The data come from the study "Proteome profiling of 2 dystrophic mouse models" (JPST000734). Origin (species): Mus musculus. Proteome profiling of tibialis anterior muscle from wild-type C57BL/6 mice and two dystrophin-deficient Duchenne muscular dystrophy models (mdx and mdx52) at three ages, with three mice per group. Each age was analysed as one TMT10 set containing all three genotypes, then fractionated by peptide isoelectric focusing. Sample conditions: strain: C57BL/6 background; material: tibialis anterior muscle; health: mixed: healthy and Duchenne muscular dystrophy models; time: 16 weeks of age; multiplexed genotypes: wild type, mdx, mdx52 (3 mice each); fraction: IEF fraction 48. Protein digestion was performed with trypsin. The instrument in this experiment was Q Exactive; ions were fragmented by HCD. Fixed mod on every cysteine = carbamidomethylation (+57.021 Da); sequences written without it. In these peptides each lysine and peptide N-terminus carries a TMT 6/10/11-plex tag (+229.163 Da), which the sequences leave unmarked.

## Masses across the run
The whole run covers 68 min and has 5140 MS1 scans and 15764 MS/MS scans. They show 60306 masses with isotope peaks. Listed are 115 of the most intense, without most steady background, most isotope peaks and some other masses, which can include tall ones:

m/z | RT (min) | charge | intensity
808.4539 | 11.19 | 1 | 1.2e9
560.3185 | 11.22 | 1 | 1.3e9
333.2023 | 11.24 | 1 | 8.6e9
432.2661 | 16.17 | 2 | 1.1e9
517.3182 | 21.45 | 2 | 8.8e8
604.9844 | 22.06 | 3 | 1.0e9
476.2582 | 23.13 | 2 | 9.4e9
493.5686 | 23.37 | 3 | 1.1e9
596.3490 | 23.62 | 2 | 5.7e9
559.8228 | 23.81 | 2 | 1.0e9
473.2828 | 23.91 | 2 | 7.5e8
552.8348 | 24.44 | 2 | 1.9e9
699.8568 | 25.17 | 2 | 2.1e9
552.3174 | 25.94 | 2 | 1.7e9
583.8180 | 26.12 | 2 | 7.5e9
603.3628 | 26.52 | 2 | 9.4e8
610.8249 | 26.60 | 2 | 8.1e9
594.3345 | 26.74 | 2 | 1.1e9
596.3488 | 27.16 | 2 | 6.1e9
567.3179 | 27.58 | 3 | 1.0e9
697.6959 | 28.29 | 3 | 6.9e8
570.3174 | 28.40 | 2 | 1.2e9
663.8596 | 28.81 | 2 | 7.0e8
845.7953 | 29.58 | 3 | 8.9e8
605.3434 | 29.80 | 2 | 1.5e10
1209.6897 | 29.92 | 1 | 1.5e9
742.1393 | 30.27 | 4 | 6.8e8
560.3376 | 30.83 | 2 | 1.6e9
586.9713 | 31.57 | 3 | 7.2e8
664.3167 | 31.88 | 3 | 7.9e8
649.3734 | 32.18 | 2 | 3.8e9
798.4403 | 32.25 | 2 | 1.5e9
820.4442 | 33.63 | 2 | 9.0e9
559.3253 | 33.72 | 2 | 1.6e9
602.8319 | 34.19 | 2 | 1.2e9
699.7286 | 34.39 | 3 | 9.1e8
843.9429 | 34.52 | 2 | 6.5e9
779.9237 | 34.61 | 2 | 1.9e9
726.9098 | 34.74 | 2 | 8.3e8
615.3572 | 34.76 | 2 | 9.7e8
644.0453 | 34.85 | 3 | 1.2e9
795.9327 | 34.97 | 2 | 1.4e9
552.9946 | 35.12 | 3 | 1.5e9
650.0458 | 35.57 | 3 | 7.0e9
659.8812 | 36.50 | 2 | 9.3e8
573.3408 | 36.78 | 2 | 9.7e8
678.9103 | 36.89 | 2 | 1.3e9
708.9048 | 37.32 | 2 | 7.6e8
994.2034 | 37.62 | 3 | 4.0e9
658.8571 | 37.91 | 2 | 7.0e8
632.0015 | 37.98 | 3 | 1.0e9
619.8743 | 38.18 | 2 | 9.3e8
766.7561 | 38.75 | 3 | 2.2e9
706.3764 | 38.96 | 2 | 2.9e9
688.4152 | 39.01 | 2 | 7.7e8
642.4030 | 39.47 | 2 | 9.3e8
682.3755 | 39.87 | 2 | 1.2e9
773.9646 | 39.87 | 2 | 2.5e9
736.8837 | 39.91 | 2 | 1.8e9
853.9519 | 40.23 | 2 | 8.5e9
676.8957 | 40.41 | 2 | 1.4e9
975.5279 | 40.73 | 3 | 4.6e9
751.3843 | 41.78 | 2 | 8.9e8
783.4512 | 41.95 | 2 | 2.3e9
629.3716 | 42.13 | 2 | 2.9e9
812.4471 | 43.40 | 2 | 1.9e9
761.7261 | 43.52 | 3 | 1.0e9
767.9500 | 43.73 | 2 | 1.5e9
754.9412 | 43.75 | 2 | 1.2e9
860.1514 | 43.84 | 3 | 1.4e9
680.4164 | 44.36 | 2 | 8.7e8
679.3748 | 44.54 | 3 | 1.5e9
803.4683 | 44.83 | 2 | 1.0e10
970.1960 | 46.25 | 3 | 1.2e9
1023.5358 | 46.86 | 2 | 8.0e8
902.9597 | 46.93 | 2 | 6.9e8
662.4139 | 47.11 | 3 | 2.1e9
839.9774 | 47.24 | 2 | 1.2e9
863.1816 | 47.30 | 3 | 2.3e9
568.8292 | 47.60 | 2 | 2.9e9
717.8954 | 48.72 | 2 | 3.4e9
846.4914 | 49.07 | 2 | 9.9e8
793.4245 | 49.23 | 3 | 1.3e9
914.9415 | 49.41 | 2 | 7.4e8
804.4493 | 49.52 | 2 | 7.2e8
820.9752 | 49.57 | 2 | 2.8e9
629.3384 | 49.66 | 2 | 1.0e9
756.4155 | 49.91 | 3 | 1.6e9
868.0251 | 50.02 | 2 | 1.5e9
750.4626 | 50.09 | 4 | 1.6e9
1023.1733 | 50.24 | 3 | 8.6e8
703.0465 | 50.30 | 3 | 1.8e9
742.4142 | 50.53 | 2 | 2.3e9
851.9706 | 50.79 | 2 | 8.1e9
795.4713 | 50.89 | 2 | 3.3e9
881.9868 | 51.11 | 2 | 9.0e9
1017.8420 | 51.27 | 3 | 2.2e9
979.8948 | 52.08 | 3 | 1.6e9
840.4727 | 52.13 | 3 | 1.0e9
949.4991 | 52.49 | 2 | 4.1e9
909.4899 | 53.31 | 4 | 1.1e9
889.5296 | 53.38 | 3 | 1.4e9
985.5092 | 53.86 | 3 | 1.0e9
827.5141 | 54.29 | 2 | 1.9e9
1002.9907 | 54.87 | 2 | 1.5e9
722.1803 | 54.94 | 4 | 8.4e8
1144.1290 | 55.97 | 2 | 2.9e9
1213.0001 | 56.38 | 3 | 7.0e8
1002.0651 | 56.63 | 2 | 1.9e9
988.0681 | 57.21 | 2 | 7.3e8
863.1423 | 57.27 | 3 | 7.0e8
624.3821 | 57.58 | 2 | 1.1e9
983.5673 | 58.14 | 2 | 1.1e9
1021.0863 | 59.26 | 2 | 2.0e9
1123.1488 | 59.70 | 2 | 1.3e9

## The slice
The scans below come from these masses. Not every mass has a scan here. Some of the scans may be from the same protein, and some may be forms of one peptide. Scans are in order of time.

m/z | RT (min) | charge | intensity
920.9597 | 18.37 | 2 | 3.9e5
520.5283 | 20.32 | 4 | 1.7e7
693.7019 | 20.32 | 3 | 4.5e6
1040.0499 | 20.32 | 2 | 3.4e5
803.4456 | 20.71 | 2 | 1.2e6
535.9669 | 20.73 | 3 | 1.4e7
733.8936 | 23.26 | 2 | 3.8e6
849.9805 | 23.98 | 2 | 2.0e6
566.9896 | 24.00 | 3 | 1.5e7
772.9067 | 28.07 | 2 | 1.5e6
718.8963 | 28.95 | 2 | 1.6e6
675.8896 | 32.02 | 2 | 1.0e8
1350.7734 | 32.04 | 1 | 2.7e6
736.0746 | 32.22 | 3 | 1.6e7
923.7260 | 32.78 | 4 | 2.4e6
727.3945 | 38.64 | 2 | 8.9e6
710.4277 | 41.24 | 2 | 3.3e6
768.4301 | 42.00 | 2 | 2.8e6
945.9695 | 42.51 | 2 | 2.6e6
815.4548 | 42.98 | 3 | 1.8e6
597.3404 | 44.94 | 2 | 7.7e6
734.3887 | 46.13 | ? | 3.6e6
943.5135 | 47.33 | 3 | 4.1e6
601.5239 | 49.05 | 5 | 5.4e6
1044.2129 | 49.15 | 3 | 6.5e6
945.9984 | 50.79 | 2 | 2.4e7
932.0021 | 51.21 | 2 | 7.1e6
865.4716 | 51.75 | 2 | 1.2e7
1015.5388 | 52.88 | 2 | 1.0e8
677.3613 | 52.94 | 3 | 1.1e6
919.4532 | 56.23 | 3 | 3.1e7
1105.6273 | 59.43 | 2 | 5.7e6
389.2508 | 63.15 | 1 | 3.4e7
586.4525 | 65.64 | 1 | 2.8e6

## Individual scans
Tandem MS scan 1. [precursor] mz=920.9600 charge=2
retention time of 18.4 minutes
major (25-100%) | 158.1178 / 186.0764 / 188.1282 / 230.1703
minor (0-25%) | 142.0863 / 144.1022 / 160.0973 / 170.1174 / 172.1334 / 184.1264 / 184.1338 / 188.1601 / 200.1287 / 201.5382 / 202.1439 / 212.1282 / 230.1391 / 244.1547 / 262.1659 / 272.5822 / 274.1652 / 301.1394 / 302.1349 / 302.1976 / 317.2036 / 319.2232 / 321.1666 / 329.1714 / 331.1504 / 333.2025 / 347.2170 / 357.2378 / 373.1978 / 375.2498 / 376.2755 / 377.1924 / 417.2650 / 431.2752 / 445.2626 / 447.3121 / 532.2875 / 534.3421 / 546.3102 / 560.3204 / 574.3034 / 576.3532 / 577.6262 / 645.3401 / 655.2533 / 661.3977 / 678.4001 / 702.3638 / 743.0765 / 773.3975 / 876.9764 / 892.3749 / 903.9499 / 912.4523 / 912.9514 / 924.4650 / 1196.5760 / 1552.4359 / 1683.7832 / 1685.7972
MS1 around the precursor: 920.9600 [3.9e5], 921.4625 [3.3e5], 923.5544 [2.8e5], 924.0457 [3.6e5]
Putative peptide: SQEAGASGCSTEAK [very strong]
From: Centrosomal protein of 170 kDa (Cep170, Q6A065)
Peak assignments: 230.1703 -> tag ion, 302.1349 -> internal-TEA, 317.2036 -> b1, 376.2755 -> y1, 417.2650 -> a2, 445.2626 -> b2, 447.3121 -> y2, 546.3102 -> a3, 574.3034 -> b3, 576.3532 -> y3, 645.3401 -> b4, 702.3638 -> b5, 773.3975 -> b6, 912.4523 -> p-17^2, 912.9514 -> p-17^2 isotope, 924.4650 -> y6, 1196.5760 -> y10

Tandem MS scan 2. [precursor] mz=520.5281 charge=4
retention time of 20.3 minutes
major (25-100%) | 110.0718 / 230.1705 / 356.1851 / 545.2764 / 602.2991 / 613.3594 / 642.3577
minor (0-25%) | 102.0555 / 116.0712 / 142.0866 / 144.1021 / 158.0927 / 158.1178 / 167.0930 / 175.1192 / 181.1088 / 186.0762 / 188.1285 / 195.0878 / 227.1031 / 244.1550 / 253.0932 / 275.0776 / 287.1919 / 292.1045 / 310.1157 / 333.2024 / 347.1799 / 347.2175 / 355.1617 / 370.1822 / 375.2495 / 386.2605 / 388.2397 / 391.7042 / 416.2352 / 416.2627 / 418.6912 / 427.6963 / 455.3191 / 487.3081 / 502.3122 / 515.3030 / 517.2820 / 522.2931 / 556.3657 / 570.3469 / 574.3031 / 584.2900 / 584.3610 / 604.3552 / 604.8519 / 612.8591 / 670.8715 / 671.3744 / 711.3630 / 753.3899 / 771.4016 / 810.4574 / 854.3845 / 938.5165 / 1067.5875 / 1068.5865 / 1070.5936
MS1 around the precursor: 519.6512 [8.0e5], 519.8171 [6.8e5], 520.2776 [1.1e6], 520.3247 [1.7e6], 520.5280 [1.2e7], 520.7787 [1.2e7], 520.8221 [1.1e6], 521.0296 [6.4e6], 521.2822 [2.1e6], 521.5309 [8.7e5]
Putative peptide: GEEGHDPKEPEQLR [very strong]
From: Heterogeneous nuclear ribonucleoprotein A3 (Hnrnpa3, Q8BG05)
Peak assignments: 102.0555 -> imm. E, 110.0718 -> imm. H, 158.0927 -> y1-17, 167.0930 -> internal-GH-28, 175.1192 -> y1, 195.0878 -> internal-GH, 227.1031 -> internal-EP, 230.1705 -> tag ion, 253.0932 -> internal-HD, 287.1919 -> b1, 310.1157 -> internal-GHD, 355.1617 -> internal-PEQ, 370.1822 -> b5^2, 388.2397 -> a2, 416.2352 -> b2, 416.2627 -> y3, 418.6912 -> b6-18^2, 427.6963 -> b6^2, 455.3191 -> internal-PK, 487.3081 -> internal-KE, 517.2820 -> a3, 545.2764 -> b3, 570.3469 -> internal-DPK, 574.3031 -> a4, 584.2900 -> b4-18, 584.3610 -> internal-PKE, 602.2991 -> b4, 604.3552 -> y8-18^2, 604.8519 -> y8-17^2, 613.3594 -> y8^2, 642.3577 -> y5, 670.8715 -> y9^2, 671.3744 -> y9^2 isotope, 753.3899 -> y6-18, 771.4016 -> y6, 810.4574 -> internal-PKEPE, 854.3845 -> b6, 938.5165 -> internal-PKEPEQ

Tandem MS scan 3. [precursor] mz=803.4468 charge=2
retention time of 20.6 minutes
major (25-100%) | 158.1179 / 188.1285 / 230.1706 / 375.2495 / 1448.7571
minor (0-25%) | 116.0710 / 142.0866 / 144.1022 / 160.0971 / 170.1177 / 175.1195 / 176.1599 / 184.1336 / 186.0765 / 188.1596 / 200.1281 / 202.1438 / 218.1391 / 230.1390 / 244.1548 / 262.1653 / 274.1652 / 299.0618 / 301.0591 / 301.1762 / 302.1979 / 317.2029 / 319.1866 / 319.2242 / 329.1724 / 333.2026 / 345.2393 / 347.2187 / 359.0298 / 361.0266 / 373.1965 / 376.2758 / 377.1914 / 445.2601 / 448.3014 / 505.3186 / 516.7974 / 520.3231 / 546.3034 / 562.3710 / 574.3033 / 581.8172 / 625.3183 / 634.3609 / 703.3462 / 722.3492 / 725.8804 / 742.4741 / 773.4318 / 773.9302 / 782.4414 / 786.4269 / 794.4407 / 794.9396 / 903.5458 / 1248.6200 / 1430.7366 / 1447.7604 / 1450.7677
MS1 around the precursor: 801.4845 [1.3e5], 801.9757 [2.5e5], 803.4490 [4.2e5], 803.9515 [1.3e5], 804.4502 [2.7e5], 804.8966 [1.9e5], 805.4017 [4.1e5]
Putative peptide: SQEELREEK [strong]
From: Afadin (Afdn, Q9QZQ1)
Peak assignments: 230.1706 -> tag ion, 317.2029 -> b1, 376.2758 -> y1, 445.2601 -> b2, 505.3186 -> y2, 516.7974 -> y6^2, 546.3034 -> a3, 574.3033 -> b3, 634.3609 -> y3, 703.3462 -> b4, 773.4318 -> y4-17, 794.4407 -> p-18^2, 794.9396 -> p-17^2, 903.5458 -> y5

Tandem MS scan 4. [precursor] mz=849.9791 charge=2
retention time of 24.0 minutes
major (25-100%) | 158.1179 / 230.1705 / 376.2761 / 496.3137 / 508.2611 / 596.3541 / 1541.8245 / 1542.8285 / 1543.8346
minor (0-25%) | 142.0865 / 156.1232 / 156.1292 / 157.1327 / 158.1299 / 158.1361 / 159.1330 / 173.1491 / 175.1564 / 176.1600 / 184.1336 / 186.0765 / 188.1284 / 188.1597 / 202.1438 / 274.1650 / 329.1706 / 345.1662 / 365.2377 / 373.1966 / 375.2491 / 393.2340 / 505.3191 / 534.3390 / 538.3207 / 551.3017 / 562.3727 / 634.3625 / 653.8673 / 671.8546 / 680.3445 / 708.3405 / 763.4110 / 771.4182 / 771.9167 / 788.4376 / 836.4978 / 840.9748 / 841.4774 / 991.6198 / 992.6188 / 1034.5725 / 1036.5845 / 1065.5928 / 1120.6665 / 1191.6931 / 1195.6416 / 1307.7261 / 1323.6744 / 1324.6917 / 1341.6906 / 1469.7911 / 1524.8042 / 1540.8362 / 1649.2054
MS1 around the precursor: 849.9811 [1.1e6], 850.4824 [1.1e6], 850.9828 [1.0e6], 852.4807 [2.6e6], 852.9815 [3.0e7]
Putative peptide: YDAEKEEK [very strong]
From: Intermembrane lipid transfer protein VPS13C (Vps13c, Q8BX70)
Peak assignments: 230.1705 -> tag ion, 365.2377 -> a1, 376.2761 -> y1, 393.2340 -> b1, 496.3137 -> y4^2, 505.3191 -> y2, 508.2611 -> b2, 551.3017 -> a3, 596.3541 -> y6^2, 634.3625 -> y3, 653.8673 -> y7^2, 680.3445 -> a4, 708.3405 -> b4, 840.9748 -> p-18^2, 841.4774 -> p-18^2 isotope, 991.6198 -> y4, 992.6188 -> y4 isotope, 1065.5928 -> b5, 1120.6665 -> y5, 1191.6931 -> y6, 1323.6744 -> b7

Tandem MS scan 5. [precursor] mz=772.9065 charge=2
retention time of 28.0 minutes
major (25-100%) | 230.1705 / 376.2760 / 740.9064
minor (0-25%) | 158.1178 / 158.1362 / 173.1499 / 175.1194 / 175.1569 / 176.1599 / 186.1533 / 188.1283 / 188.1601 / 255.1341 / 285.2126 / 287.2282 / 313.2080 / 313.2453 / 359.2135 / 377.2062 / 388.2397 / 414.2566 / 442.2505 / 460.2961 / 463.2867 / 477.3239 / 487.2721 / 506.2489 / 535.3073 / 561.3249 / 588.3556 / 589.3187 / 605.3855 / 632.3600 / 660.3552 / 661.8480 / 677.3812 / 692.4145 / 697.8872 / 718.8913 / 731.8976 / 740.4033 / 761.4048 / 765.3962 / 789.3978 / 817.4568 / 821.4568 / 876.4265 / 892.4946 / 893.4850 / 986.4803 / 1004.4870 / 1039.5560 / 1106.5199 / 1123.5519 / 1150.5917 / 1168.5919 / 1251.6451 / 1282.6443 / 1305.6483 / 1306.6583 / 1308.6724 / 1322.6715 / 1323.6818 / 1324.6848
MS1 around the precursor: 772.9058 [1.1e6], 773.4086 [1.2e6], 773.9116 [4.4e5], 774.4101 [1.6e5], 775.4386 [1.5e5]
Putative peptide: M[+15.9949]EFAESQTK [very strong]
From: Pre-mRNA-splicing factor CWC22 homolog (Cwc22, Q8C5N3)
Peak assignments: 230.1705 -> tag ion, 376.2760 -> y1, 377.2062 -> b1, 442.2505 -> b2-64, 460.2961 -> y2-17, 477.3239 -> y2, 506.2489 -> b2, 588.3556 -> y3-17, 589.3187 -> b3-64, 605.3855 -> y3, 660.3552 -> b4-64, 692.4145 -> y4, 740.9064 -> p-64^2, 789.3978 -> b5-64, 821.4568 -> y5, 876.4265 -> b6-64, 892.4946 -> y6, 1004.4870 -> b7-64, 1039.5560 -> y7, 1150.5917 -> y8-18

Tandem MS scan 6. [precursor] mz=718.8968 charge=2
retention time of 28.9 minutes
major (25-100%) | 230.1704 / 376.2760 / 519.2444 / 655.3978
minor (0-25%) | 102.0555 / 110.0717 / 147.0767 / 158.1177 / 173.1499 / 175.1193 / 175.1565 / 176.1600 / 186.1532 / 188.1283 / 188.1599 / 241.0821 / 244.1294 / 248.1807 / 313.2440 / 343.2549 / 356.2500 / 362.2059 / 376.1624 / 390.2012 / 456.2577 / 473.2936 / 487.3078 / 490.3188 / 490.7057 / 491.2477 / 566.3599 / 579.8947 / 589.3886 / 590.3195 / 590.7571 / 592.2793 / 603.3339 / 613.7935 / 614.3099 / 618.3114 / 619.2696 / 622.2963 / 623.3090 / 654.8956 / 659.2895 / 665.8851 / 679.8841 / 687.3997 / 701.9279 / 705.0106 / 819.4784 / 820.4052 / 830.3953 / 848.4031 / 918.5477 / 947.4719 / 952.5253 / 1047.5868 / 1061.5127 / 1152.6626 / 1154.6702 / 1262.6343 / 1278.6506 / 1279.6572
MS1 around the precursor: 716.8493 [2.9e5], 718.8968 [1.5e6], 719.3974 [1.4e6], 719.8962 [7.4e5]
Putative peptide: CEVTEVNK [very strong]
From: Activator of 90 kDa heat shock protein ATPase homolog 1 (Ahsa1, Q8BK64)
Peak assignments: 102.0555 -> imm. E, 230.1704 -> tag ion, 362.2059 -> a1, 376.2760 -> y1, 390.2012 -> b1, 473.2936 -> y2-17, 490.3188 -> y2, 491.2477 -> a2, 519.2444 -> b2, 589.3886 -> y3, 590.3195 -> a3, 618.3114 -> b3, 819.4784 -> y5, 820.4052 -> a5, 830.3953 -> b5-18, 848.4031 -> b5, 918.5477 -> y6, 947.4719 -> b6, 1047.5868 -> y7, 1061.5127 -> b7

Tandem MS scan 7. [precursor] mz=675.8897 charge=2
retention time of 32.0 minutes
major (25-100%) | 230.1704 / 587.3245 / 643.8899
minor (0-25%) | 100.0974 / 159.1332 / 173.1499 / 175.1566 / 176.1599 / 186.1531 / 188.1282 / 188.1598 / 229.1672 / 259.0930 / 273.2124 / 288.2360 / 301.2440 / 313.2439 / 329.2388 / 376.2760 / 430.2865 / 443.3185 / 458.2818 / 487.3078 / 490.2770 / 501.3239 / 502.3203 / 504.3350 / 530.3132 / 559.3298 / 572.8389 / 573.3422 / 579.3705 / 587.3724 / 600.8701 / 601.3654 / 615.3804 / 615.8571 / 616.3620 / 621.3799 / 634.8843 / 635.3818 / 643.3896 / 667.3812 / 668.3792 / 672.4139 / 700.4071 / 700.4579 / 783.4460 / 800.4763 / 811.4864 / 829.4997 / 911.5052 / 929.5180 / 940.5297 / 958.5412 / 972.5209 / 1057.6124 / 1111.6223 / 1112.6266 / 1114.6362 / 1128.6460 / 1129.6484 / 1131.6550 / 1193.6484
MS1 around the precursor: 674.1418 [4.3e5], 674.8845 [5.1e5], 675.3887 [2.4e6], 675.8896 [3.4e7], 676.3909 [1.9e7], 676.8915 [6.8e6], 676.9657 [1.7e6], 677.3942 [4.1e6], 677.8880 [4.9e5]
Putative peptide: VEEIM[+15.9949]QK [very strong]
From: Protein phosphatase 1B (Ppm1b, P36993)
Peak assignments: 230.1704 -> tag ion, 301.2440 -> a1, 329.2388 -> b1, 376.2760 -> y1, 430.2865 -> a2, 458.2818 -> b2, 487.3078 -> y2-17, 504.3350 -> y2, 559.3298 -> a3, 587.3245 -> b3, 587.3724 -> y3-64, 643.8899 -> p-64^2, 667.3812 -> p-17^2, 672.4139 -> a4, 700.4071 -> b4, 700.4579 -> y4-64, 783.4460 -> b5-64, 829.4997 -> y5-64, 911.5052 -> b6-64, 958.5412 -> y6-64

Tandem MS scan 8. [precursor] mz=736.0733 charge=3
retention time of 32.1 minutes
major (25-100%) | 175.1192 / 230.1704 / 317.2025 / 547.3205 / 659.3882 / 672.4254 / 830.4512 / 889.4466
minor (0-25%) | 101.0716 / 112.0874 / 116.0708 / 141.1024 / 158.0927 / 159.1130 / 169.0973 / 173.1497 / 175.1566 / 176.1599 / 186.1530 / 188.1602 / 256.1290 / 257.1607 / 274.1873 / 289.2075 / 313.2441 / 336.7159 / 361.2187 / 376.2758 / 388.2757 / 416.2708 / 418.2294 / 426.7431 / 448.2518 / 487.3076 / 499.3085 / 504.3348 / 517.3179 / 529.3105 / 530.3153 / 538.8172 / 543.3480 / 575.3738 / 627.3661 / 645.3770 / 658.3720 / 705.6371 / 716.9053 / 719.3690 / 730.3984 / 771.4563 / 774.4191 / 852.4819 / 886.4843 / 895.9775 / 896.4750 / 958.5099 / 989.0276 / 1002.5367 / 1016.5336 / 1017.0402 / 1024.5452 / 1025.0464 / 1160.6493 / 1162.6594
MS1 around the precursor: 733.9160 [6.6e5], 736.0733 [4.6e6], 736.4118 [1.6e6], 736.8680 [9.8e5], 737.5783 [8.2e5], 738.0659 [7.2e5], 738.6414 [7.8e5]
Putative peptide: SVTQEDIQKGDVSSVR [very strong]
From: Xin actin-binding repeat-containing protein 2 (Xirp2, Q4U4S6)
Peak assignments: 101.0716 -> imm. Q, 112.0874 -> imm. R-17, 158.0927 -> y1-17, 175.1192 -> y1, 230.1704 -> tag ion, 257.1607 -> y2-17, 274.1873 -> y2, 289.2075 -> a1, 317.2025 -> b1, 361.2187 -> y3, 388.2757 -> a2, 416.2708 -> b2, 448.2518 -> y4, 499.3085 -> b3-18, 517.3179 -> b3, 529.3105 -> y5-18, 530.3153 -> internal-KGD, 538.8172 -> y8^2, 543.3480 -> internal-QKG, 547.3205 -> y5, 627.3661 -> b4-18, 645.3770 -> b4, 658.3720 -> internal-QKGD, 659.3882 -> y10^2, 716.9053 -> y11^2, 719.3690 -> y7, 730.3984 -> p-17^3, 774.4191 -> b5, 830.4512 -> b11^2, 889.4466 -> b6, 895.9775 -> y14^2, 896.4750 -> y14^2 isotope, 958.5099 -> b14-17^2, 1002.5367 -> b7

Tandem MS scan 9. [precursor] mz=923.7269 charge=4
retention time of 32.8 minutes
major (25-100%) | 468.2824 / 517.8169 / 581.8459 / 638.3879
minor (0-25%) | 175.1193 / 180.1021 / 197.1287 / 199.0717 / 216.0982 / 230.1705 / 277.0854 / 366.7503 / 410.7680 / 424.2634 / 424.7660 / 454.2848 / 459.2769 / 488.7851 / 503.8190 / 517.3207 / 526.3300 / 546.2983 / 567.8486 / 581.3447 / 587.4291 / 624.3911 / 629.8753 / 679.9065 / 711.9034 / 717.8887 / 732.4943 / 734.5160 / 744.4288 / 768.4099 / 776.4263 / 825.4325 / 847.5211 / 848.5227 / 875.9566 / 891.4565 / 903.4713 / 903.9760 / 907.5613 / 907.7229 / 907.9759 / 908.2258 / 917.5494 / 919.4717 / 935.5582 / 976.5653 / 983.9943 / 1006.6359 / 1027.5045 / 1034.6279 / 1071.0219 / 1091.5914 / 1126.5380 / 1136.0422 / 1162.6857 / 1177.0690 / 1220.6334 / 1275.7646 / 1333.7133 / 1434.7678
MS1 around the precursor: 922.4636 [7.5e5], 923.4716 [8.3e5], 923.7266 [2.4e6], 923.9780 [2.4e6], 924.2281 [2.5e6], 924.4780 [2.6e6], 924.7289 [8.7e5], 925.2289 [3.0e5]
Putative peptide: KSSSSVQLM[+15.9949]ESSESTNTTIEDEDTKVR [very strong]
From: Isoform Alpha KAP of Calcium/calmodulin-dependent protein kinase type II subunit alpha (Camk2a, P11798-2)
Peak assignments: 175.1193 -> y1, 216.0982 -> internal-TN, 230.1705 -> tag ion, 277.0854 -> internal-M[+15.9949]E, 366.7503 -> y4^2, 424.2634 -> y5^2, 424.7660 -> b4^2, 459.2769 -> b5-18^2, 468.2824 -> b5^2, 488.7851 -> y6^2, 517.8169 -> b6^2, 546.2983 -> y7^2, 581.8459 -> b7^2, 587.4291 -> b1, 629.8753 -> b8-17^2, 638.3879 -> b8^2, 711.9034 -> b9^2, 717.8887 -> y10^2, 732.4943 -> y4, 768.4099 -> y11^2, 776.4263 -> b10^2, 825.4325 -> y12^2, 847.5211 -> y5, 848.5227 -> b4, 875.9566 -> y13^2, 907.5613 -> a5, 907.7229 -> p-64^4, 907.9759 -> p-64^4 isotope, 908.2258 -> p-64^4 2nd isotope, 917.5494 -> b5-18, 919.4717 -> y14^2, 935.5582 -> b5, 976.5653 -> y6, 983.9943 -> y15^2, 1006.6359 -> a6, 1027.5045 -> y16^2, 1034.6279 -> b6, 1071.0219 -> y17^2, 1091.5914 -> y7, 1126.5380 -> y18-18^2, 1162.6857 -> b7, 1220.6334 -> y8, 1275.7646 -> b8, 1333.7133 -> y9, 1434.7678 -> y10

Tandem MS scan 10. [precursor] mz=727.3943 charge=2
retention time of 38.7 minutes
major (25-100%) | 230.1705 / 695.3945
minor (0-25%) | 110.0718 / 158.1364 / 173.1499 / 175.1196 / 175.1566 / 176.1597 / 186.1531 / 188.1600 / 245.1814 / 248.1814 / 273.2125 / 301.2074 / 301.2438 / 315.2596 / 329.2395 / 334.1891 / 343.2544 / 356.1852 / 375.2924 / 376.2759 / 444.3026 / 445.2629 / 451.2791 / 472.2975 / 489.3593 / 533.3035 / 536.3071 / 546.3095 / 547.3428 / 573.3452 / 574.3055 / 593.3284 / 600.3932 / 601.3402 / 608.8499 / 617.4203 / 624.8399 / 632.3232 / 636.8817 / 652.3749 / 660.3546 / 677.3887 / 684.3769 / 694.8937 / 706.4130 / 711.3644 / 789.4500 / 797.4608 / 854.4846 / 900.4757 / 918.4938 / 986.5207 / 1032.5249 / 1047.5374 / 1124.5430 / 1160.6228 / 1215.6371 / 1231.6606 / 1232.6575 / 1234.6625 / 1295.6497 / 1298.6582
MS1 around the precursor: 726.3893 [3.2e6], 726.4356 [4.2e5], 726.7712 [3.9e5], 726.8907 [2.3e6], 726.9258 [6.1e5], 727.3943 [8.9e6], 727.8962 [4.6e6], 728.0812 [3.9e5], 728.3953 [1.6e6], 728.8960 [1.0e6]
Putative peptide: LEEM[+15.9949]LGCK [very strong]
From: Dihydroxyacetone phosphate acyltransferase (Gnpat, P98192)
Peak assignments: 230.1705 -> tag ion, 315.2596 -> a1, 343.2544 -> b1, 376.2759 -> y1, 444.3026 -> a2, 472.2975 -> b2, 536.3071 -> y2, 573.3452 -> a3, 593.3284 -> y3, 601.3402 -> b3, 684.3769 -> b4-64, 695.3945 -> p-64^2, 706.4130 -> y4, 789.4500 -> y5-64, 797.4608 -> b5-64, 854.4846 -> b6-64, 900.4757 -> b6-18, 918.4938 -> y6-64, 1047.5374 -> y7-64

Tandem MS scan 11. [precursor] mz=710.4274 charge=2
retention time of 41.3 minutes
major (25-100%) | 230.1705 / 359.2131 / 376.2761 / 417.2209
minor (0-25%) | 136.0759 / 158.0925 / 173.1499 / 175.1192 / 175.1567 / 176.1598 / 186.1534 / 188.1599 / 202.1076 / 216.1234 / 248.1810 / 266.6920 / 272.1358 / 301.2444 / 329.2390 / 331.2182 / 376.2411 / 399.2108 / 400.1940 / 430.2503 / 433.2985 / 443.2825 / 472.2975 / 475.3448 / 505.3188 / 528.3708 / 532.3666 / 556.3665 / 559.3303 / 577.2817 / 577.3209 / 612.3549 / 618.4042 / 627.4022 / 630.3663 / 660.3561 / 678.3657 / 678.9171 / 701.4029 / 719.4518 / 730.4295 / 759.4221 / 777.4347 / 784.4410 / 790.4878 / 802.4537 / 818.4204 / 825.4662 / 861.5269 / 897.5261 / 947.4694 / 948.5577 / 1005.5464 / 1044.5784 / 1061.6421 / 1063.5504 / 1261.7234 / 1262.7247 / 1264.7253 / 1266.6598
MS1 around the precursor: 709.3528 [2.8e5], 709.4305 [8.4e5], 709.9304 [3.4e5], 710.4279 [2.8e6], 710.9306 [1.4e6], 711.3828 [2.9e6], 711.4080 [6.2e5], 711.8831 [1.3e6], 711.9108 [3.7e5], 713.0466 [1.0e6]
Putative peptide: ELSAATLEK [very strong]
From: Surfeit locus protein 6 (Surf6, P70279)
Peak assignments: 230.1705 -> tag ion, 331.2182 -> a1, 359.2131 -> b1, 376.2761 -> y1, 472.2975 -> b2, 505.3188 -> y2, 559.3303 -> b3, 612.3549 -> b4-18, 618.4042 -> y3, 630.3663 -> b4, 701.4029 -> b5, 719.4518 -> y4, 784.4410 -> b6-18, 790.4878 -> y5, 802.4537 -> b6, 861.5269 -> y6, 897.5261 -> b7-18, 948.5577 -> y7, 1044.5784 -> b8, 1061.6421 -> y8
Probable second peptide in the scan: EAFTVIDQNR, 2+, precursor 711.38. Ions: 175.1192 -> y1, 417.2209 -> y3, 430.2503 -> b2, 577.3209 -> b3, 678.3657 -> b4, 777.4347 -> b5, 1005.5464 -> b7, 1063.5504 -> y9

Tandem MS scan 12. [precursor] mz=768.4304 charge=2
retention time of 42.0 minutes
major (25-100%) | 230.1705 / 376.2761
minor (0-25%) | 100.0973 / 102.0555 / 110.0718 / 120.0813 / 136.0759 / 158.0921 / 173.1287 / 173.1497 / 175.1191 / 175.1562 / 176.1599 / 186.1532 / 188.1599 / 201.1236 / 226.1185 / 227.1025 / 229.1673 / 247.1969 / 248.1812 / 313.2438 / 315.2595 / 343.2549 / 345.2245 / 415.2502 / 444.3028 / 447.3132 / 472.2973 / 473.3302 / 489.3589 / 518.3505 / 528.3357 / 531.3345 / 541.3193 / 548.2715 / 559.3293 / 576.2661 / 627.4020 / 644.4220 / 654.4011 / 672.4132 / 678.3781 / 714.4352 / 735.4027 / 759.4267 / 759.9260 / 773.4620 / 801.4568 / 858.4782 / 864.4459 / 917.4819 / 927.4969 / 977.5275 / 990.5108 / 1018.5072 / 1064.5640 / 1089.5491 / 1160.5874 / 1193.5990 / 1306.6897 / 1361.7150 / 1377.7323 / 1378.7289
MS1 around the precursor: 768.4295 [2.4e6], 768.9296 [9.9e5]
Putative peptide: LESLEGCAAK [very strong]
From: Serine/threonine-protein phosphatase 4 regulatory subunit 1 (Ppp4r1, Q8K2V1)
Peak assignments: 102.0555 -> imm. E, 173.1287 -> internal-SL-28, 201.1236 -> internal-SL, 230.1705 -> tag ion, 315.2595 -> a1, 343.2549 -> b1, 376.2761 -> y1, 444.3028 -> a2, 447.3132 -> y2, 472.2973 -> b2, 518.3505 -> y3, 531.3345 -> a3, 541.3193 -> b3-18, 559.3293 -> b3, 644.4220 -> a4, 654.4011 -> b4-18, 672.4132 -> b4, 678.3781 -> y4, 735.4027 -> y5, 759.4267 -> p-18^2, 759.9260 -> p-18^2 isotope, 773.4620 -> a5, 801.4568 -> b5, 858.4782 -> b6, 864.4459 -> y6, 977.5275 -> y7, 990.5108 -> a7, 1018.5072 -> b7, 1064.5640 -> y8, 1089.5491 -> b8, 1160.5874 -> b9, 1193.5990 -> y9

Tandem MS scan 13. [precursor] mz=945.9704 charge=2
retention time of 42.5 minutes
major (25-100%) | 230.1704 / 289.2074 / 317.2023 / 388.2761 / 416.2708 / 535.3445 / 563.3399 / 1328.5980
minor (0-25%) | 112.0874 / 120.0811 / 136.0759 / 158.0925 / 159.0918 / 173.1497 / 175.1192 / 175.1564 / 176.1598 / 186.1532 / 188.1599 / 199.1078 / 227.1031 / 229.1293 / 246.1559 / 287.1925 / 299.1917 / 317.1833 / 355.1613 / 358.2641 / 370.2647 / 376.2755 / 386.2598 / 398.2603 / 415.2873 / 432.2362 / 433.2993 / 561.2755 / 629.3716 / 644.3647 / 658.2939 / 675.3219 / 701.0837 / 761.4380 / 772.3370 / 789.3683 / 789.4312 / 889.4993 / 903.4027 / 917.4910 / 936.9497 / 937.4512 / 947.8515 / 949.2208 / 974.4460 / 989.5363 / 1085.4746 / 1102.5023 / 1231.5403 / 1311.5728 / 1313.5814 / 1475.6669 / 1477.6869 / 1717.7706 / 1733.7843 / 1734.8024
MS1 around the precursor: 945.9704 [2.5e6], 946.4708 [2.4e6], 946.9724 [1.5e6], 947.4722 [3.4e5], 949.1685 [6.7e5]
Putative peptide: SVFPEQANNNEWAR [very strong]
From: 26S proteasome non-ATPase regulatory subunit 3 (Psmd3, P14685)
Peak assignments: 112.0874 -> imm. R-17, 120.0811 -> imm. F, 158.0925 -> y1-17, 159.0918 -> imm. W, 175.1192 -> y1, 199.1078 -> internal-PE-28, 227.1031 -> internal-PE, 229.1293 -> y2-17, 230.1704 -> tag ion, 246.1559 -> y2, 289.2074 -> a1, 317.2023 -> b1, 355.1613 -> internal-PEQ, 388.2761 -> a2, 398.2603 -> b2-18, 416.2708 -> b2, 432.2362 -> y3, 535.3445 -> a3, 561.2755 -> y4, 563.3399 -> b3, 658.2939 -> y5-17, 675.3219 -> y5, 761.4380 -> a5, 772.3370 -> y6-17, 789.3683 -> y6, 789.4312 -> b5, 889.4993 -> a6, 903.4027 -> y7, 917.4910 -> b6, 937.4512 -> p-17^2, 974.4460 -> y8, 1085.4746 -> y9-17, 1102.5023 -> y9, 1231.5403 -> y10, 1311.5728 -> y11-17, 1328.5980 -> y11, 1475.6669 -> y12

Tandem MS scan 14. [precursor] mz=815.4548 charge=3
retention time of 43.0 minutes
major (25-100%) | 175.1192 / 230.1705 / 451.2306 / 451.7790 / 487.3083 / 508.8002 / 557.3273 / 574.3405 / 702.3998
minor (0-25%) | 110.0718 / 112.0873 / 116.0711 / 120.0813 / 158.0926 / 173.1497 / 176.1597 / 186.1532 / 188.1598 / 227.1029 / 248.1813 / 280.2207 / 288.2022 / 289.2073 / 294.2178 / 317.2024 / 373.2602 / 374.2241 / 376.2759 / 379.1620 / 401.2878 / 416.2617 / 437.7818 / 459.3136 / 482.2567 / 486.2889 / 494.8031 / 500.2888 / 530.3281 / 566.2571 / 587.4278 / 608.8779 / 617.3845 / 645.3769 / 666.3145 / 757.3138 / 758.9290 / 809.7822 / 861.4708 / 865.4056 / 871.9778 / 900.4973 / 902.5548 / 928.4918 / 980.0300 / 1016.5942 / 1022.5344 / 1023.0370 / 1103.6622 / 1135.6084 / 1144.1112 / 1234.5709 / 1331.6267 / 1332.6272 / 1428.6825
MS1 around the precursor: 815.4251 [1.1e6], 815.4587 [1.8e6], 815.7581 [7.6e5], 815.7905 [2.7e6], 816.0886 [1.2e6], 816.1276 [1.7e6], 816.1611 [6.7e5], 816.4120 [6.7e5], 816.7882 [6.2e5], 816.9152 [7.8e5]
Putative peptide: SGLSAGPENGELSKEELIR [very strong]
From: Signal recognition particle receptor subunit alpha (Srpra, Q9DBG7)
Peak assignments: 112.0873 -> imm. R-17, 158.0926 -> y1-17, 175.1192 -> y1, 230.1705 -> tag ion, 288.2022 -> y2, 289.2073 -> a1, 317.2024 -> b1, 374.2241 -> b2, 401.2878 -> y3, 459.3136 -> a3, 487.3083 -> b3, 530.3281 -> y4, 574.3405 -> b4, 608.8779 -> y8^2, 617.3845 -> a5, 645.3769 -> b5, 702.3998 -> b6, 758.9290 -> y11^2, 809.7822 -> p-17^3, 871.9778 -> y13^2, 900.4973 -> y14^2, 928.4918 -> b8, 1022.5344 -> b16^2, 1023.0370 -> b16^2 isotope, 1103.6622 -> y7, 1135.6084 -> b18^2

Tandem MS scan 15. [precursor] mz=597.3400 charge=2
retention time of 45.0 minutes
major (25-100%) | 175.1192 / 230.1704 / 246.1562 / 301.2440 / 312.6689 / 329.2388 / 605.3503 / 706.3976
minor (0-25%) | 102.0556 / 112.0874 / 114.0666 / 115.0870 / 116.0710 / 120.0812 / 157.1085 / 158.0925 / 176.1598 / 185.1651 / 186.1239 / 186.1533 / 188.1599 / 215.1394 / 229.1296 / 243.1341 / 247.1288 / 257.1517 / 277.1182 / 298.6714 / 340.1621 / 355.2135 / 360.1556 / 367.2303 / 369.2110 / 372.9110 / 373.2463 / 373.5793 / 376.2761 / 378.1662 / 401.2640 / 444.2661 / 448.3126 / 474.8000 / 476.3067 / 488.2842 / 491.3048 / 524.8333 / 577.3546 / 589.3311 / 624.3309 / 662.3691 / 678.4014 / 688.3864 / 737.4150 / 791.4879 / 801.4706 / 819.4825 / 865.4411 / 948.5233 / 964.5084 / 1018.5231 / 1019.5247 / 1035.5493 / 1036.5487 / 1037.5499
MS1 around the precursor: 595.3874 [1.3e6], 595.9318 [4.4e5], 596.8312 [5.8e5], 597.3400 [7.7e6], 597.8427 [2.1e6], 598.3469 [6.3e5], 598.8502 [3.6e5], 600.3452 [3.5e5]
Putative peptide: VFETLEAR [very strong]
From: Nuclear factor NF-kappa-B p105 subunit (Nfkb1, P25799)
Peak assignments: 102.0556 -> imm. E, 112.0874 -> imm. R-17, 120.0812 -> imm. F, 157.1085 -> y1-18, 158.0925 -> y1-17, 175.1192 -> y1, 215.1394 -> internal-TL, 229.1296 -> y2-17, 230.1704 -> tag ion, 243.1341 -> internal-LE, 246.1562 -> y2, 277.1182 -> internal-FE, 301.2440 -> a1, 329.2388 -> b1, 360.1556 -> internal-FET-18, 378.1662 -> internal-FET, 448.3126 -> a2, 476.3067 -> b2, 488.2842 -> y4, 577.3546 -> a3, 589.3311 -> y5, 605.3503 -> b3, 678.4014 -> a4, 688.3864 -> b4-18, 706.3976 -> b4, 791.4879 -> a5, 801.4706 -> b5-18, 819.4825 -> b5, 865.4411 -> y7, 948.5233 -> b6

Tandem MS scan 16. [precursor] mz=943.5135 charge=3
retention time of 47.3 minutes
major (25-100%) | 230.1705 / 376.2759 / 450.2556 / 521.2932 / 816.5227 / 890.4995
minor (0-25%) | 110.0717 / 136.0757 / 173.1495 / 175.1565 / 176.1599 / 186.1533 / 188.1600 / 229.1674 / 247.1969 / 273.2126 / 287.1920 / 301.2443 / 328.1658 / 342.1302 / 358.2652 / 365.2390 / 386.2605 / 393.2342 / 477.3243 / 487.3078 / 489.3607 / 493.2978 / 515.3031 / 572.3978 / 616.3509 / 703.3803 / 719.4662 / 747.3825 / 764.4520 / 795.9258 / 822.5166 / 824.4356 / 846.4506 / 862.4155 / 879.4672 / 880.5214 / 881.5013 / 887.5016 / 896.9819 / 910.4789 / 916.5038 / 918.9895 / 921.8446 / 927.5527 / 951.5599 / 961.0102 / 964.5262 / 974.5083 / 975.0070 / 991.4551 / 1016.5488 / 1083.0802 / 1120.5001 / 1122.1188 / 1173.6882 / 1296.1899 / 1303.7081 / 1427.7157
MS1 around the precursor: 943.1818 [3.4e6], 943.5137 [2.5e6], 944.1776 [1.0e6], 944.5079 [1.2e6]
Putative peptide: YGAPEDEELKTQQPFM[+15.9949]LK as its M+1 isotope [strong]; or YGAPEDEELKTQQP[+15.9949]FMLK as its M+1 isotope [very weak]
Too few site-determining ions to place the modification firmly.
From: Tubulin-specific chaperone E (Tbce, Q8CIV8)
Peak assignments for the leading candidate: 136.0757 -> imm. Y, 230.1705 -> tag ion, 342.1302 -> internal-PED, 358.2652 -> y1-18, 365.2390 -> a1, 376.2759 -> y1, 393.2342 -> b1, 450.2556 -> b2, 489.3607 -> y2, 493.2978 -> a3, 521.2932 -> b3, 572.3978 -> y3-64, 719.4662 -> y4-64, 747.3825 -> b5, 795.9258 -> b10^2, 816.5227 -> y5-64, 846.4506 -> b11^2, 862.4155 -> b6, 880.5214 -> y5, 910.4789 -> b12^2, 921.8446 -> p-64^3, 974.5083 -> b13^2, 975.0070 -> b13^2 isotope, 991.4551 -> b7, 1120.5001 -> b8, 1173.6882 -> y8-64

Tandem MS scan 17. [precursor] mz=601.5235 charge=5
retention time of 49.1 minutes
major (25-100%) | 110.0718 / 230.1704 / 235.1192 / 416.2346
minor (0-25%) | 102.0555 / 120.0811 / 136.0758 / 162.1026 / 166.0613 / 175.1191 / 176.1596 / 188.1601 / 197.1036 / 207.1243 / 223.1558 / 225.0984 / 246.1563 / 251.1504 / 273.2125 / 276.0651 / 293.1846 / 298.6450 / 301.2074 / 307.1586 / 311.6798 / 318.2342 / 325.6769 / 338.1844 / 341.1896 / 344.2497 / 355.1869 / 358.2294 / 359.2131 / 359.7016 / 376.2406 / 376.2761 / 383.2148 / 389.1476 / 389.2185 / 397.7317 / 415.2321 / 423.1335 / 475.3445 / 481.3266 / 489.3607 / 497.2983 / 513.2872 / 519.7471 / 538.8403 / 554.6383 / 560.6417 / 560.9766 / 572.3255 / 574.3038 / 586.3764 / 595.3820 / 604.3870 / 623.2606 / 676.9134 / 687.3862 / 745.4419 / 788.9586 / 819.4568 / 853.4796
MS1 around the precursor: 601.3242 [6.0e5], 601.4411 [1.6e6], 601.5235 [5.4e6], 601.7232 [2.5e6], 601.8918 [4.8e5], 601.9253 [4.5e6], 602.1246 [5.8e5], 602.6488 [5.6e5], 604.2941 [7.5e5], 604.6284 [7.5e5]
Putative peptide: ADPHLCDFLESHYLDKEVK [very strong]
From: Ferritin (Q3UL79)
Peak assignments: 102.0555 -> imm. E, 110.0718 -> imm. H, 120.0811 -> imm. F, 136.0758 -> imm. Y, 197.1036 -> internal-SH-28, 207.1243 -> internal-PH-28, 223.1558 -> internal-HL-28, 225.0984 -> internal-SH, 230.1704 -> tag ion, 235.1192 -> internal-PH, 251.1504 -> internal-HL, 273.2125 -> a1, 276.0651 -> internal-CD, 301.2074 -> b1, 325.6769 -> b4^2, 376.2761 -> y1, 389.1476 -> internal-LCD, 416.2346 -> b2, 423.1335 -> internal-CDF, 475.3445 -> y2, 481.3266 -> y4^2, 497.2983 -> y8^3, 513.2872 -> b3, 519.7471 -> b7^2, 538.8403 -> y5^2, 586.3764 -> y3-18, 595.3820 -> y6^2, 604.3870 -> y3, 623.2606 -> internal-PHLCD, 676.9134 -> y7^2, 745.4419 -> y8^2, 788.9586 -> y9^2, 853.4796 -> y10^2

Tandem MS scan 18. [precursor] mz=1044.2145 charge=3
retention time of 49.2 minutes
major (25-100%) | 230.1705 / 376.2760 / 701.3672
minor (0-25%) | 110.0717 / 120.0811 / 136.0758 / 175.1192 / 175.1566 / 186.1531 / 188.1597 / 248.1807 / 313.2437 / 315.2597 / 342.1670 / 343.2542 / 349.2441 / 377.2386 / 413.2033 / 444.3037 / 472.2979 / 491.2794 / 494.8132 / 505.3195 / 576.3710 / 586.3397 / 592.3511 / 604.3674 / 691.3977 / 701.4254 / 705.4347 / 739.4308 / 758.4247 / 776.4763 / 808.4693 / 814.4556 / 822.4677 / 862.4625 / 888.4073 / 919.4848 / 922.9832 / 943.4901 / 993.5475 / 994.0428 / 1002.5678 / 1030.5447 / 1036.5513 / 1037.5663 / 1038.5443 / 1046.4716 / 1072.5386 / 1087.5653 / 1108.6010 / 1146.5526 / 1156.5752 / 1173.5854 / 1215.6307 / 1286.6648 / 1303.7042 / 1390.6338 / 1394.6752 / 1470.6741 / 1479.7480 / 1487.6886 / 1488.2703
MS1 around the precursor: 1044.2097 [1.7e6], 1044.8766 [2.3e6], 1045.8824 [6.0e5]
Putative peptide: IENDIEETLKPSSAVGTSSSYTSTR [very strong]
From: Xin actin-binding repeat-containing protein 2 (Xirp2, Q4U4S6)
Peak assignments: 136.0758 -> imm. Y, 175.1192 -> y1, 230.1705 -> tag ion, 315.2597 -> a1, 343.2542 -> b1, 444.3037 -> a2, 472.2979 -> b2, 586.3397 -> b3, 701.3672 -> b4, 814.4556 -> b5, 822.4677 -> b10^2, 888.4073 -> y8, 922.9832 -> y16^2, 943.4901 -> b6, 993.5475 -> b14^2, 994.0428 -> b14^2 isotope, 1038.5443 -> p-17^3, 1046.4716 -> y10, 1072.5386 -> b7, 1173.5854 -> b8, 1215.6307 -> y21^2, 1286.6648 -> b9, 1390.6338 -> y14, 1394.6752 -> y24^2, 1470.6741 -> y15-17, 1487.6886 -> y15
Probable second peptide in the scan: FNISNGGPAPEAITDK, 2+, precursor 1045.07. Ions: 376.2760 -> y1, 491.2794 -> b2, 592.3511 -> y3, 604.3674 -> b3, 691.3977 -> b4, 705.4347 -> y4, 776.4763 -> y5, 862.4625 -> b6, 919.4848 -> b7, 1002.5678 -> y7

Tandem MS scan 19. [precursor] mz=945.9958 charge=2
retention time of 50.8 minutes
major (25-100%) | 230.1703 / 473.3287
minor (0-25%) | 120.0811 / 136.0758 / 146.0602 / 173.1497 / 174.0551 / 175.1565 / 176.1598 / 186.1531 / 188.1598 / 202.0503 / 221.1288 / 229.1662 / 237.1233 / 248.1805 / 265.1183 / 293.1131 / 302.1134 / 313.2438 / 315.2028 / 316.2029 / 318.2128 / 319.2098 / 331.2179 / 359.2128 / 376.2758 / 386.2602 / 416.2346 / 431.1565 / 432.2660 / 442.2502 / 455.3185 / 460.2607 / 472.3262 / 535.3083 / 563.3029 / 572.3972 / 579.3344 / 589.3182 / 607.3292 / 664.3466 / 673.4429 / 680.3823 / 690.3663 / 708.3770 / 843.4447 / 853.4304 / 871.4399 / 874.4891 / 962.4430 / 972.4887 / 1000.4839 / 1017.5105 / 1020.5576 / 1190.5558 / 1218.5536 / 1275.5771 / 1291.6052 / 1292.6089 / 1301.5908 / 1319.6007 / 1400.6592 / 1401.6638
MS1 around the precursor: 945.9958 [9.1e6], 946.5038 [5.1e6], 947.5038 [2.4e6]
Putative peptide: ETFTYEW[+31.9898]TVPK [strong]
From: Ceruloplasmin (Cp, Q61147)
Peak assignments: 120.0811 -> imm. F, 136.0758 -> imm. Y, 230.1703 -> tag ion, 237.1233 -> internal-TY-28, 265.1183 -> internal-TY, 293.1131 -> internal-YE, 331.2179 -> a1, 359.2128 -> b1, 376.2758 -> y1, 432.2660 -> a2, 442.2502 -> b2-18, 455.3185 -> y2-18, 460.2607 -> b2, 473.3287 -> y2, 572.3972 -> y3, 579.3344 -> a3, 589.3182 -> b3-18, 607.3292 -> b3, 673.4429 -> y4, 680.3823 -> a4, 690.3663 -> b4-18, 708.3770 -> b4, 843.4447 -> a5, 853.4304 -> b5-18, 871.4399 -> b5, 874.4891 -> y5-17, 972.4887 -> a6, 1000.4839 -> b6, 1020.5576 -> y6, 1190.5558 -> a7, 1218.5536 -> b7, 1291.6052 -> a8, 1292.6089 -> a8 isotope, 1301.5908 -> b8-18, 1319.6007 -> b8, 1400.6592 -> b9-18, 1401.6638 -> b9-18 isotope

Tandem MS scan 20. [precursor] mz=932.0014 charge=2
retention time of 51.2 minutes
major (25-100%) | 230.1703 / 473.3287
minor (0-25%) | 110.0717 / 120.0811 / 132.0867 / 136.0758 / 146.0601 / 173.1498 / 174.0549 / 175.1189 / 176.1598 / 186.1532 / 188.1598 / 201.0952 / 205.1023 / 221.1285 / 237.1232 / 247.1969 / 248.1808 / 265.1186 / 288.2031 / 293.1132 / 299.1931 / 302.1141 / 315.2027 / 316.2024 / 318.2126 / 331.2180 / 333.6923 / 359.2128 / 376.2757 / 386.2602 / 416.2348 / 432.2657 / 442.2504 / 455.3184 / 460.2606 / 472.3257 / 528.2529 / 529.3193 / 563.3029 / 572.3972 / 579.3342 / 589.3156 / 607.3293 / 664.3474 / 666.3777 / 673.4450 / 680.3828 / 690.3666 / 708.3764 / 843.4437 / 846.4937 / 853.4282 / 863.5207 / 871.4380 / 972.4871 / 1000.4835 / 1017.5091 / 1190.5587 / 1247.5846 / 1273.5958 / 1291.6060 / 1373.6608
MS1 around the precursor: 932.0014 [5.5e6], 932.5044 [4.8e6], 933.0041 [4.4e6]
Compared with scan 19, the neutral mass is about 27.99 Da lighter. Recurring here: scan 19's b3, b4, b5, b6, y1, y2, y3 and y4. Shifted by that mass: that scan's b7 to 1190.5587, b8 to 1291.6060.
Putative peptide: ETFTYEW[+3.9949]TVPK [strong]
From: Ceruloplasmin (Cp, Q61147)
Peak assignments: 120.0811 -> imm. F, 136.0758 -> imm. Y, 230.1703 -> tag ion, 237.1232 -> internal-TY-28, 265.1186 -> internal-TY, 293.1132 -> internal-YE, 331.2180 -> a1, 359.2128 -> b1, 376.2757 -> y1, 432.2657 -> y5^2, 442.2504 -> b2-18, 455.3184 -> y2-18, 460.2606 -> b2, 473.3287 -> y2, 572.3972 -> y3, 579.3342 -> a3, 589.3156 -> b3-18, 607.3293 -> b3, 673.4450 -> y4, 680.3828 -> a4, 690.3666 -> b4-18, 708.3764 -> b4, 843.4437 -> a5, 846.4937 -> y5-17, 853.4282 -> b5-18, 863.5207 -> y5, 871.4380 -> b5, 972.4871 -> a6, 1000.4835 -> b6, 1190.5587 -> b7, 1273.5958 -> b8-18, 1291.6060 -> b8

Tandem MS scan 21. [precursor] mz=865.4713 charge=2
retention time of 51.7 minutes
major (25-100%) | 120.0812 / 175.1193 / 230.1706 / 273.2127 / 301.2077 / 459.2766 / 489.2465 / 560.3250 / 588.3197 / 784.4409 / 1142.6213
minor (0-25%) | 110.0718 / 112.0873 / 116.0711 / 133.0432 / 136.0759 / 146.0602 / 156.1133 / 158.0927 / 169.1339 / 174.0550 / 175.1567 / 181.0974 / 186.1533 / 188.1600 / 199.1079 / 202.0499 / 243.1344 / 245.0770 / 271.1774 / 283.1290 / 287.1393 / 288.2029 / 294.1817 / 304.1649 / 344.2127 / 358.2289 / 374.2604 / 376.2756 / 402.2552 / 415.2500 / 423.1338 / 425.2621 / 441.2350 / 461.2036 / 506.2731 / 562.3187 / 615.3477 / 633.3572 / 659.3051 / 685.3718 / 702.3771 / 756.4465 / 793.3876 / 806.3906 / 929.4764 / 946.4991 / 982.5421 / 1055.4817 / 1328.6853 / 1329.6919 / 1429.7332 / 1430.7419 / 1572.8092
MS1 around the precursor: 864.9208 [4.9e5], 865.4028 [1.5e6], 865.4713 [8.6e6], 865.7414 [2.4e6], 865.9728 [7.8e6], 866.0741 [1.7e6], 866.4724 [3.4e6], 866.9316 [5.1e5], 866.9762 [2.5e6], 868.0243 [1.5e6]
Putative peptide: ATGEPVPTIEW[+31.9898]LR [strong]
From: Hemicentin-2 (Hmcn2, A2AJ76)
Peak assignments: 112.0873 -> imm. R-17, 158.0927 -> y1-17, 175.1193 -> y1, 181.0974 -> internal-PT-18, 199.1079 -> internal-PT, 230.1706 -> tag ion, 243.1344 -> internal-IE, 271.1774 -> y2-17, 273.2127 -> a1, 288.2029 -> y2, 294.1817 -> internal-PVP, 301.2077 -> b1, 374.2604 -> a2, 402.2552 -> b2, 441.2350 -> internal-PTIE, 459.2766 -> b3, 461.2036 -> internal-IEW[+31.9898], 489.2465 -> y3-17, 506.2731 -> y3, 560.3250 -> a4, 588.3197 -> b4, 659.3051 -> internal-PTIEW[+31.9898], 685.3718 -> b5, 756.4465 -> a6, 784.4409 -> b6, 929.4764 -> y7-17, 946.4991 -> y7, 982.5421 -> b8, 1142.6213 -> y9, 1328.6853 -> y11, 1329.6919 -> y11 isotope, 1429.7332 -> y12, 1430.7419 -> y12 isotope

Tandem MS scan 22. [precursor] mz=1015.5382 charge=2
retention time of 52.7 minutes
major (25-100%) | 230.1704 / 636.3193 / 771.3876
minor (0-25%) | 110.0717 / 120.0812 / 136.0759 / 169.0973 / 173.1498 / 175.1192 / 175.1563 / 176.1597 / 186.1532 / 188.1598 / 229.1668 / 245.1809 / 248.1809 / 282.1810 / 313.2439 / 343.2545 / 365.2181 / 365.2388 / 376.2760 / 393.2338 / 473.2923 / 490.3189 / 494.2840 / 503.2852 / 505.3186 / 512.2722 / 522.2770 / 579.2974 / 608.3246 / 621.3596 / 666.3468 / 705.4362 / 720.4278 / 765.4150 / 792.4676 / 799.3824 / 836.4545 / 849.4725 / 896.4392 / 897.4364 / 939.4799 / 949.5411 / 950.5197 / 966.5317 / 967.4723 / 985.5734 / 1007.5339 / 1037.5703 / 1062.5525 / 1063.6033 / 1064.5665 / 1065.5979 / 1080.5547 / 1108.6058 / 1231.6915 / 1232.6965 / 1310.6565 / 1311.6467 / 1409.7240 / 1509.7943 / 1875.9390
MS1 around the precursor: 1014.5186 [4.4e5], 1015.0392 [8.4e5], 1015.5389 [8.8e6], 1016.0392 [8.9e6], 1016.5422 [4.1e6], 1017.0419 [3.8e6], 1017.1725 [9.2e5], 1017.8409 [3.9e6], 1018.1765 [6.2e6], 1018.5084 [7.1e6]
Putative peptide: YEGGYPALTEVMNK [very strong]
From: Protein NipSnap homolog 2 (Nipsnap2, O55126)
Peak assignments: 136.0759 -> imm. Y, 169.0973 -> internal-PA, 230.1704 -> tag ion, 282.1810 -> internal-PAL, 365.2388 -> a1, 376.2760 -> y1, 393.2338 -> b1, 473.2923 -> y2-17, 490.3189 -> y2, 494.2840 -> a2, 512.2722 -> internal-PALTE, 522.2770 -> b2, 579.2974 -> b3, 608.3246 -> a4, 621.3596 -> y3, 636.3193 -> b4, 720.4278 -> y4, 771.3876 -> a5, 799.3824 -> b5, 849.4725 -> y5, 896.4392 -> b6, 939.4799 -> a7, 950.5197 -> y6, 967.4723 -> b7, 1062.5525 -> b8-18, 1063.6033 -> y7, 1080.5547 -> b8, 1231.6915 -> y9, 1232.6965 -> y9 isotope, 1310.6565 -> b10, 1409.7240 -> b11

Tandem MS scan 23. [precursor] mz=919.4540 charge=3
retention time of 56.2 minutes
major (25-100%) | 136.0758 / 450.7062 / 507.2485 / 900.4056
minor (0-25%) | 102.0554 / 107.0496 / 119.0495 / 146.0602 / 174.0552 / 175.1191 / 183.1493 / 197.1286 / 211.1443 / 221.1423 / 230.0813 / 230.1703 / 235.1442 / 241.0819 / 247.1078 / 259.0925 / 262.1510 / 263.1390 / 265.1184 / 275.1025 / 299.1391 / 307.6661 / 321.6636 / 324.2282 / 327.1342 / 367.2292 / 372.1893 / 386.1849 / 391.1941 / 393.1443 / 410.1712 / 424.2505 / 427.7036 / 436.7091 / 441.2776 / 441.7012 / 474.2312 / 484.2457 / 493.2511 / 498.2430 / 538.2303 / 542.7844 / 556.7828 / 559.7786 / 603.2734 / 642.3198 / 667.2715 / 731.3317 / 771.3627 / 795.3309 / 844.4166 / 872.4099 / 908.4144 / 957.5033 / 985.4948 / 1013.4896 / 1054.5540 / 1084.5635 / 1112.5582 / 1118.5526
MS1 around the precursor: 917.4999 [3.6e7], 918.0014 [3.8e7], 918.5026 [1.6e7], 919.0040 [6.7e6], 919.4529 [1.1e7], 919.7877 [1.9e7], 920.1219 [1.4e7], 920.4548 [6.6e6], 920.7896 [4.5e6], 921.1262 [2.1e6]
Putative peptide: HGW[+31.9898]EELVYYTVPLIQEM[+15.9949]ESR [strong]
From: Protein NipSnap homolog 2 (Nipsnap2, O55126)
Peak assignments: 102.0554 -> imm. E, 136.0758 -> imm. Y, 175.1191 -> y1, 183.1493 -> internal-PL-28, 197.1286 -> internal-VP, 211.1443 -> internal-PL, 230.1703 -> tag ion, 235.1442 -> internal-VY-28, 241.0819 -> internal-EE-18, 247.1078 -> internal-YT-18, 259.0925 -> internal-EE, 262.1510 -> y2, 263.1390 -> internal-VY, 265.1184 -> internal-YT, 299.1391 -> internal-YY-28, 321.6636 -> b3^2, 324.2282 -> internal-PLI, 327.1342 -> internal-YY, 367.2292 -> b1, 386.1849 -> b4^2, 391.1941 -> y3, 424.2505 -> b2, 441.7012 -> b5-18^2, 450.7062 -> b5^2, 474.2312 -> y4-64, 498.2430 -> b6-18^2, 507.2485 -> b6^2, 538.2303 -> y4, 556.7828 -> b7^2, 559.7786 -> y9^2, 603.2734 -> y5-64, 642.3198 -> b3, 667.2715 -> y5, 731.3317 -> y6-64, 771.3627 -> b4, 795.3309 -> y6, 844.4166 -> y7-64, 872.4099 -> a5, 900.4056 -> b5, 908.4144 -> y7, 957.5033 -> y8-64, 985.4948 -> a6, 1013.4896 -> b6, 1054.5540 -> y9-64, 1084.5635 -> a7, 1112.5582 -> b7, 1118.5526 -> y9

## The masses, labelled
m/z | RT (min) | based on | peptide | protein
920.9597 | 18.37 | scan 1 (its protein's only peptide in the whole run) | SQEAGASGCSTEAK | Cep170 (rests on one peptide)
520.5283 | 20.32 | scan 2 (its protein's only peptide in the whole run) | GEEGHDPKEPEQLR | Hnrnpa3 (rests on one peptide)
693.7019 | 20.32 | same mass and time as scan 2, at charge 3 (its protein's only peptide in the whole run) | GEEGHDPKEPEQLR | Hnrnpa3 (rests on one peptide)
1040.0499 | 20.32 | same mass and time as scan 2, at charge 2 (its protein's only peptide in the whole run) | GEEGHDPKEPEQLR | Hnrnpa3 (rests on one peptide)
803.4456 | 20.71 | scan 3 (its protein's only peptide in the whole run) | SQEELREEK | Afdn (rests on one peptide)
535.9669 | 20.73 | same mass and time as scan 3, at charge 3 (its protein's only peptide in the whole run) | SQEELREEK | Afdn (rests on one peptide)
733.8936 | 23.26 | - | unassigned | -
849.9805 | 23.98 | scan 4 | YDAEKEEK | Vps13c
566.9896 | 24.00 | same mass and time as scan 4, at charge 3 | YDAEKEEK | Vps13c
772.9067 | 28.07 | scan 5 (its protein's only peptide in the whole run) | M[+15.9949]EFAESQTK | Cwc22 (rests on one peptide)
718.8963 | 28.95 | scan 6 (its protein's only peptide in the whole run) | CEVTEVNK | Ahsa1 (rests on one peptide)
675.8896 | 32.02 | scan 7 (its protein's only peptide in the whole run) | VEEIM[+15.9949]QK | Ppm1b (rests on one peptide)
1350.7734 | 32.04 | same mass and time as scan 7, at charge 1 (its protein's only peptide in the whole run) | VEEIM[+15.9949]QK | Ppm1b (rests on one peptide)
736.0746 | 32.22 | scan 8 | SVTQEDIQKGDVSSVR | Xirp2
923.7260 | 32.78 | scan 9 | KSSSSVQLM[+15.9949]ESSESTNTTIEDEDTKVR | Camk2a
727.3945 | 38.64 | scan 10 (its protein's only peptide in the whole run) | LEEM[+15.9949]LGCK | Gnpat (rests on one peptide)
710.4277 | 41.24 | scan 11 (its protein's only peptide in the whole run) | ELSAATLEK | Surf6 (rests on one peptide)
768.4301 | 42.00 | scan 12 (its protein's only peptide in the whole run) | LESLEGCAAK | Ppp4r1 (rests on one peptide)
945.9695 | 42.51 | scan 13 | SVFPEQANNNEWAR | Psmd3
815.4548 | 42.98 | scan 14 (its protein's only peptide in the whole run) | SGLSAGPENGELSKEELIR | Srpra (rests on one peptide)
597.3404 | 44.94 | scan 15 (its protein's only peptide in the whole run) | VFETLEAR | Nfkb1 (rests on one peptide)
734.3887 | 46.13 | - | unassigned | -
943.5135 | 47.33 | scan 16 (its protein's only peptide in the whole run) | YGAPEDEELKTQQPFM[+15.9949]LK as its M+1 isotope (site uncertain) | Tbce (rests on one peptide)
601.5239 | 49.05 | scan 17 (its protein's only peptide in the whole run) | ADPHLCDFLESHYLDKEVK | Ferritin (Q3UL79) (rests on one peptide)
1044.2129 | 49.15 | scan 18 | IENDIEETLKPSSAVGTSSSYTSTR | Xirp2
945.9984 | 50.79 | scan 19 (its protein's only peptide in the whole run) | ETFTYEW[+31.9898]TVPK | Cp (rests on one peptide)
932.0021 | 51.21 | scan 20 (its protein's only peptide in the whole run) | ETFTYEW[+3.9949]TVPK | Cp (rests on one peptide)
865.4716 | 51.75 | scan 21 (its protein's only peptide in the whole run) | ATGEPVPTIEW[+31.9898]LR | Hmcn2 (rests on one peptide)
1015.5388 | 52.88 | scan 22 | YEGGYPALTEVMNK | Nipsnap2
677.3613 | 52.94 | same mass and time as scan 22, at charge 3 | YEGGYPALTEVMNK | Nipsnap2
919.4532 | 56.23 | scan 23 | HGW[+31.9898]EELVYYTVPLIQEM[+15.9949]ESR | Nipsnap2
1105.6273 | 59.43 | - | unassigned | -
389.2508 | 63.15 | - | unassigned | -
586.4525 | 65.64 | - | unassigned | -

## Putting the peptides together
- Scans 8 and 18: 2 peptides of Xin actin-binding repeat-containing protein 2 (Xirp2, Q4U4S6). These scans cover residues 165-189 and 1145-1160 of its 3784 residues.
- Scans 22 and 23: 2 peptides of Protein NipSnap homolog 2 (Nipsnap2, O55126). These scans cover residues 125-138 and 251-270 of its 281 residues.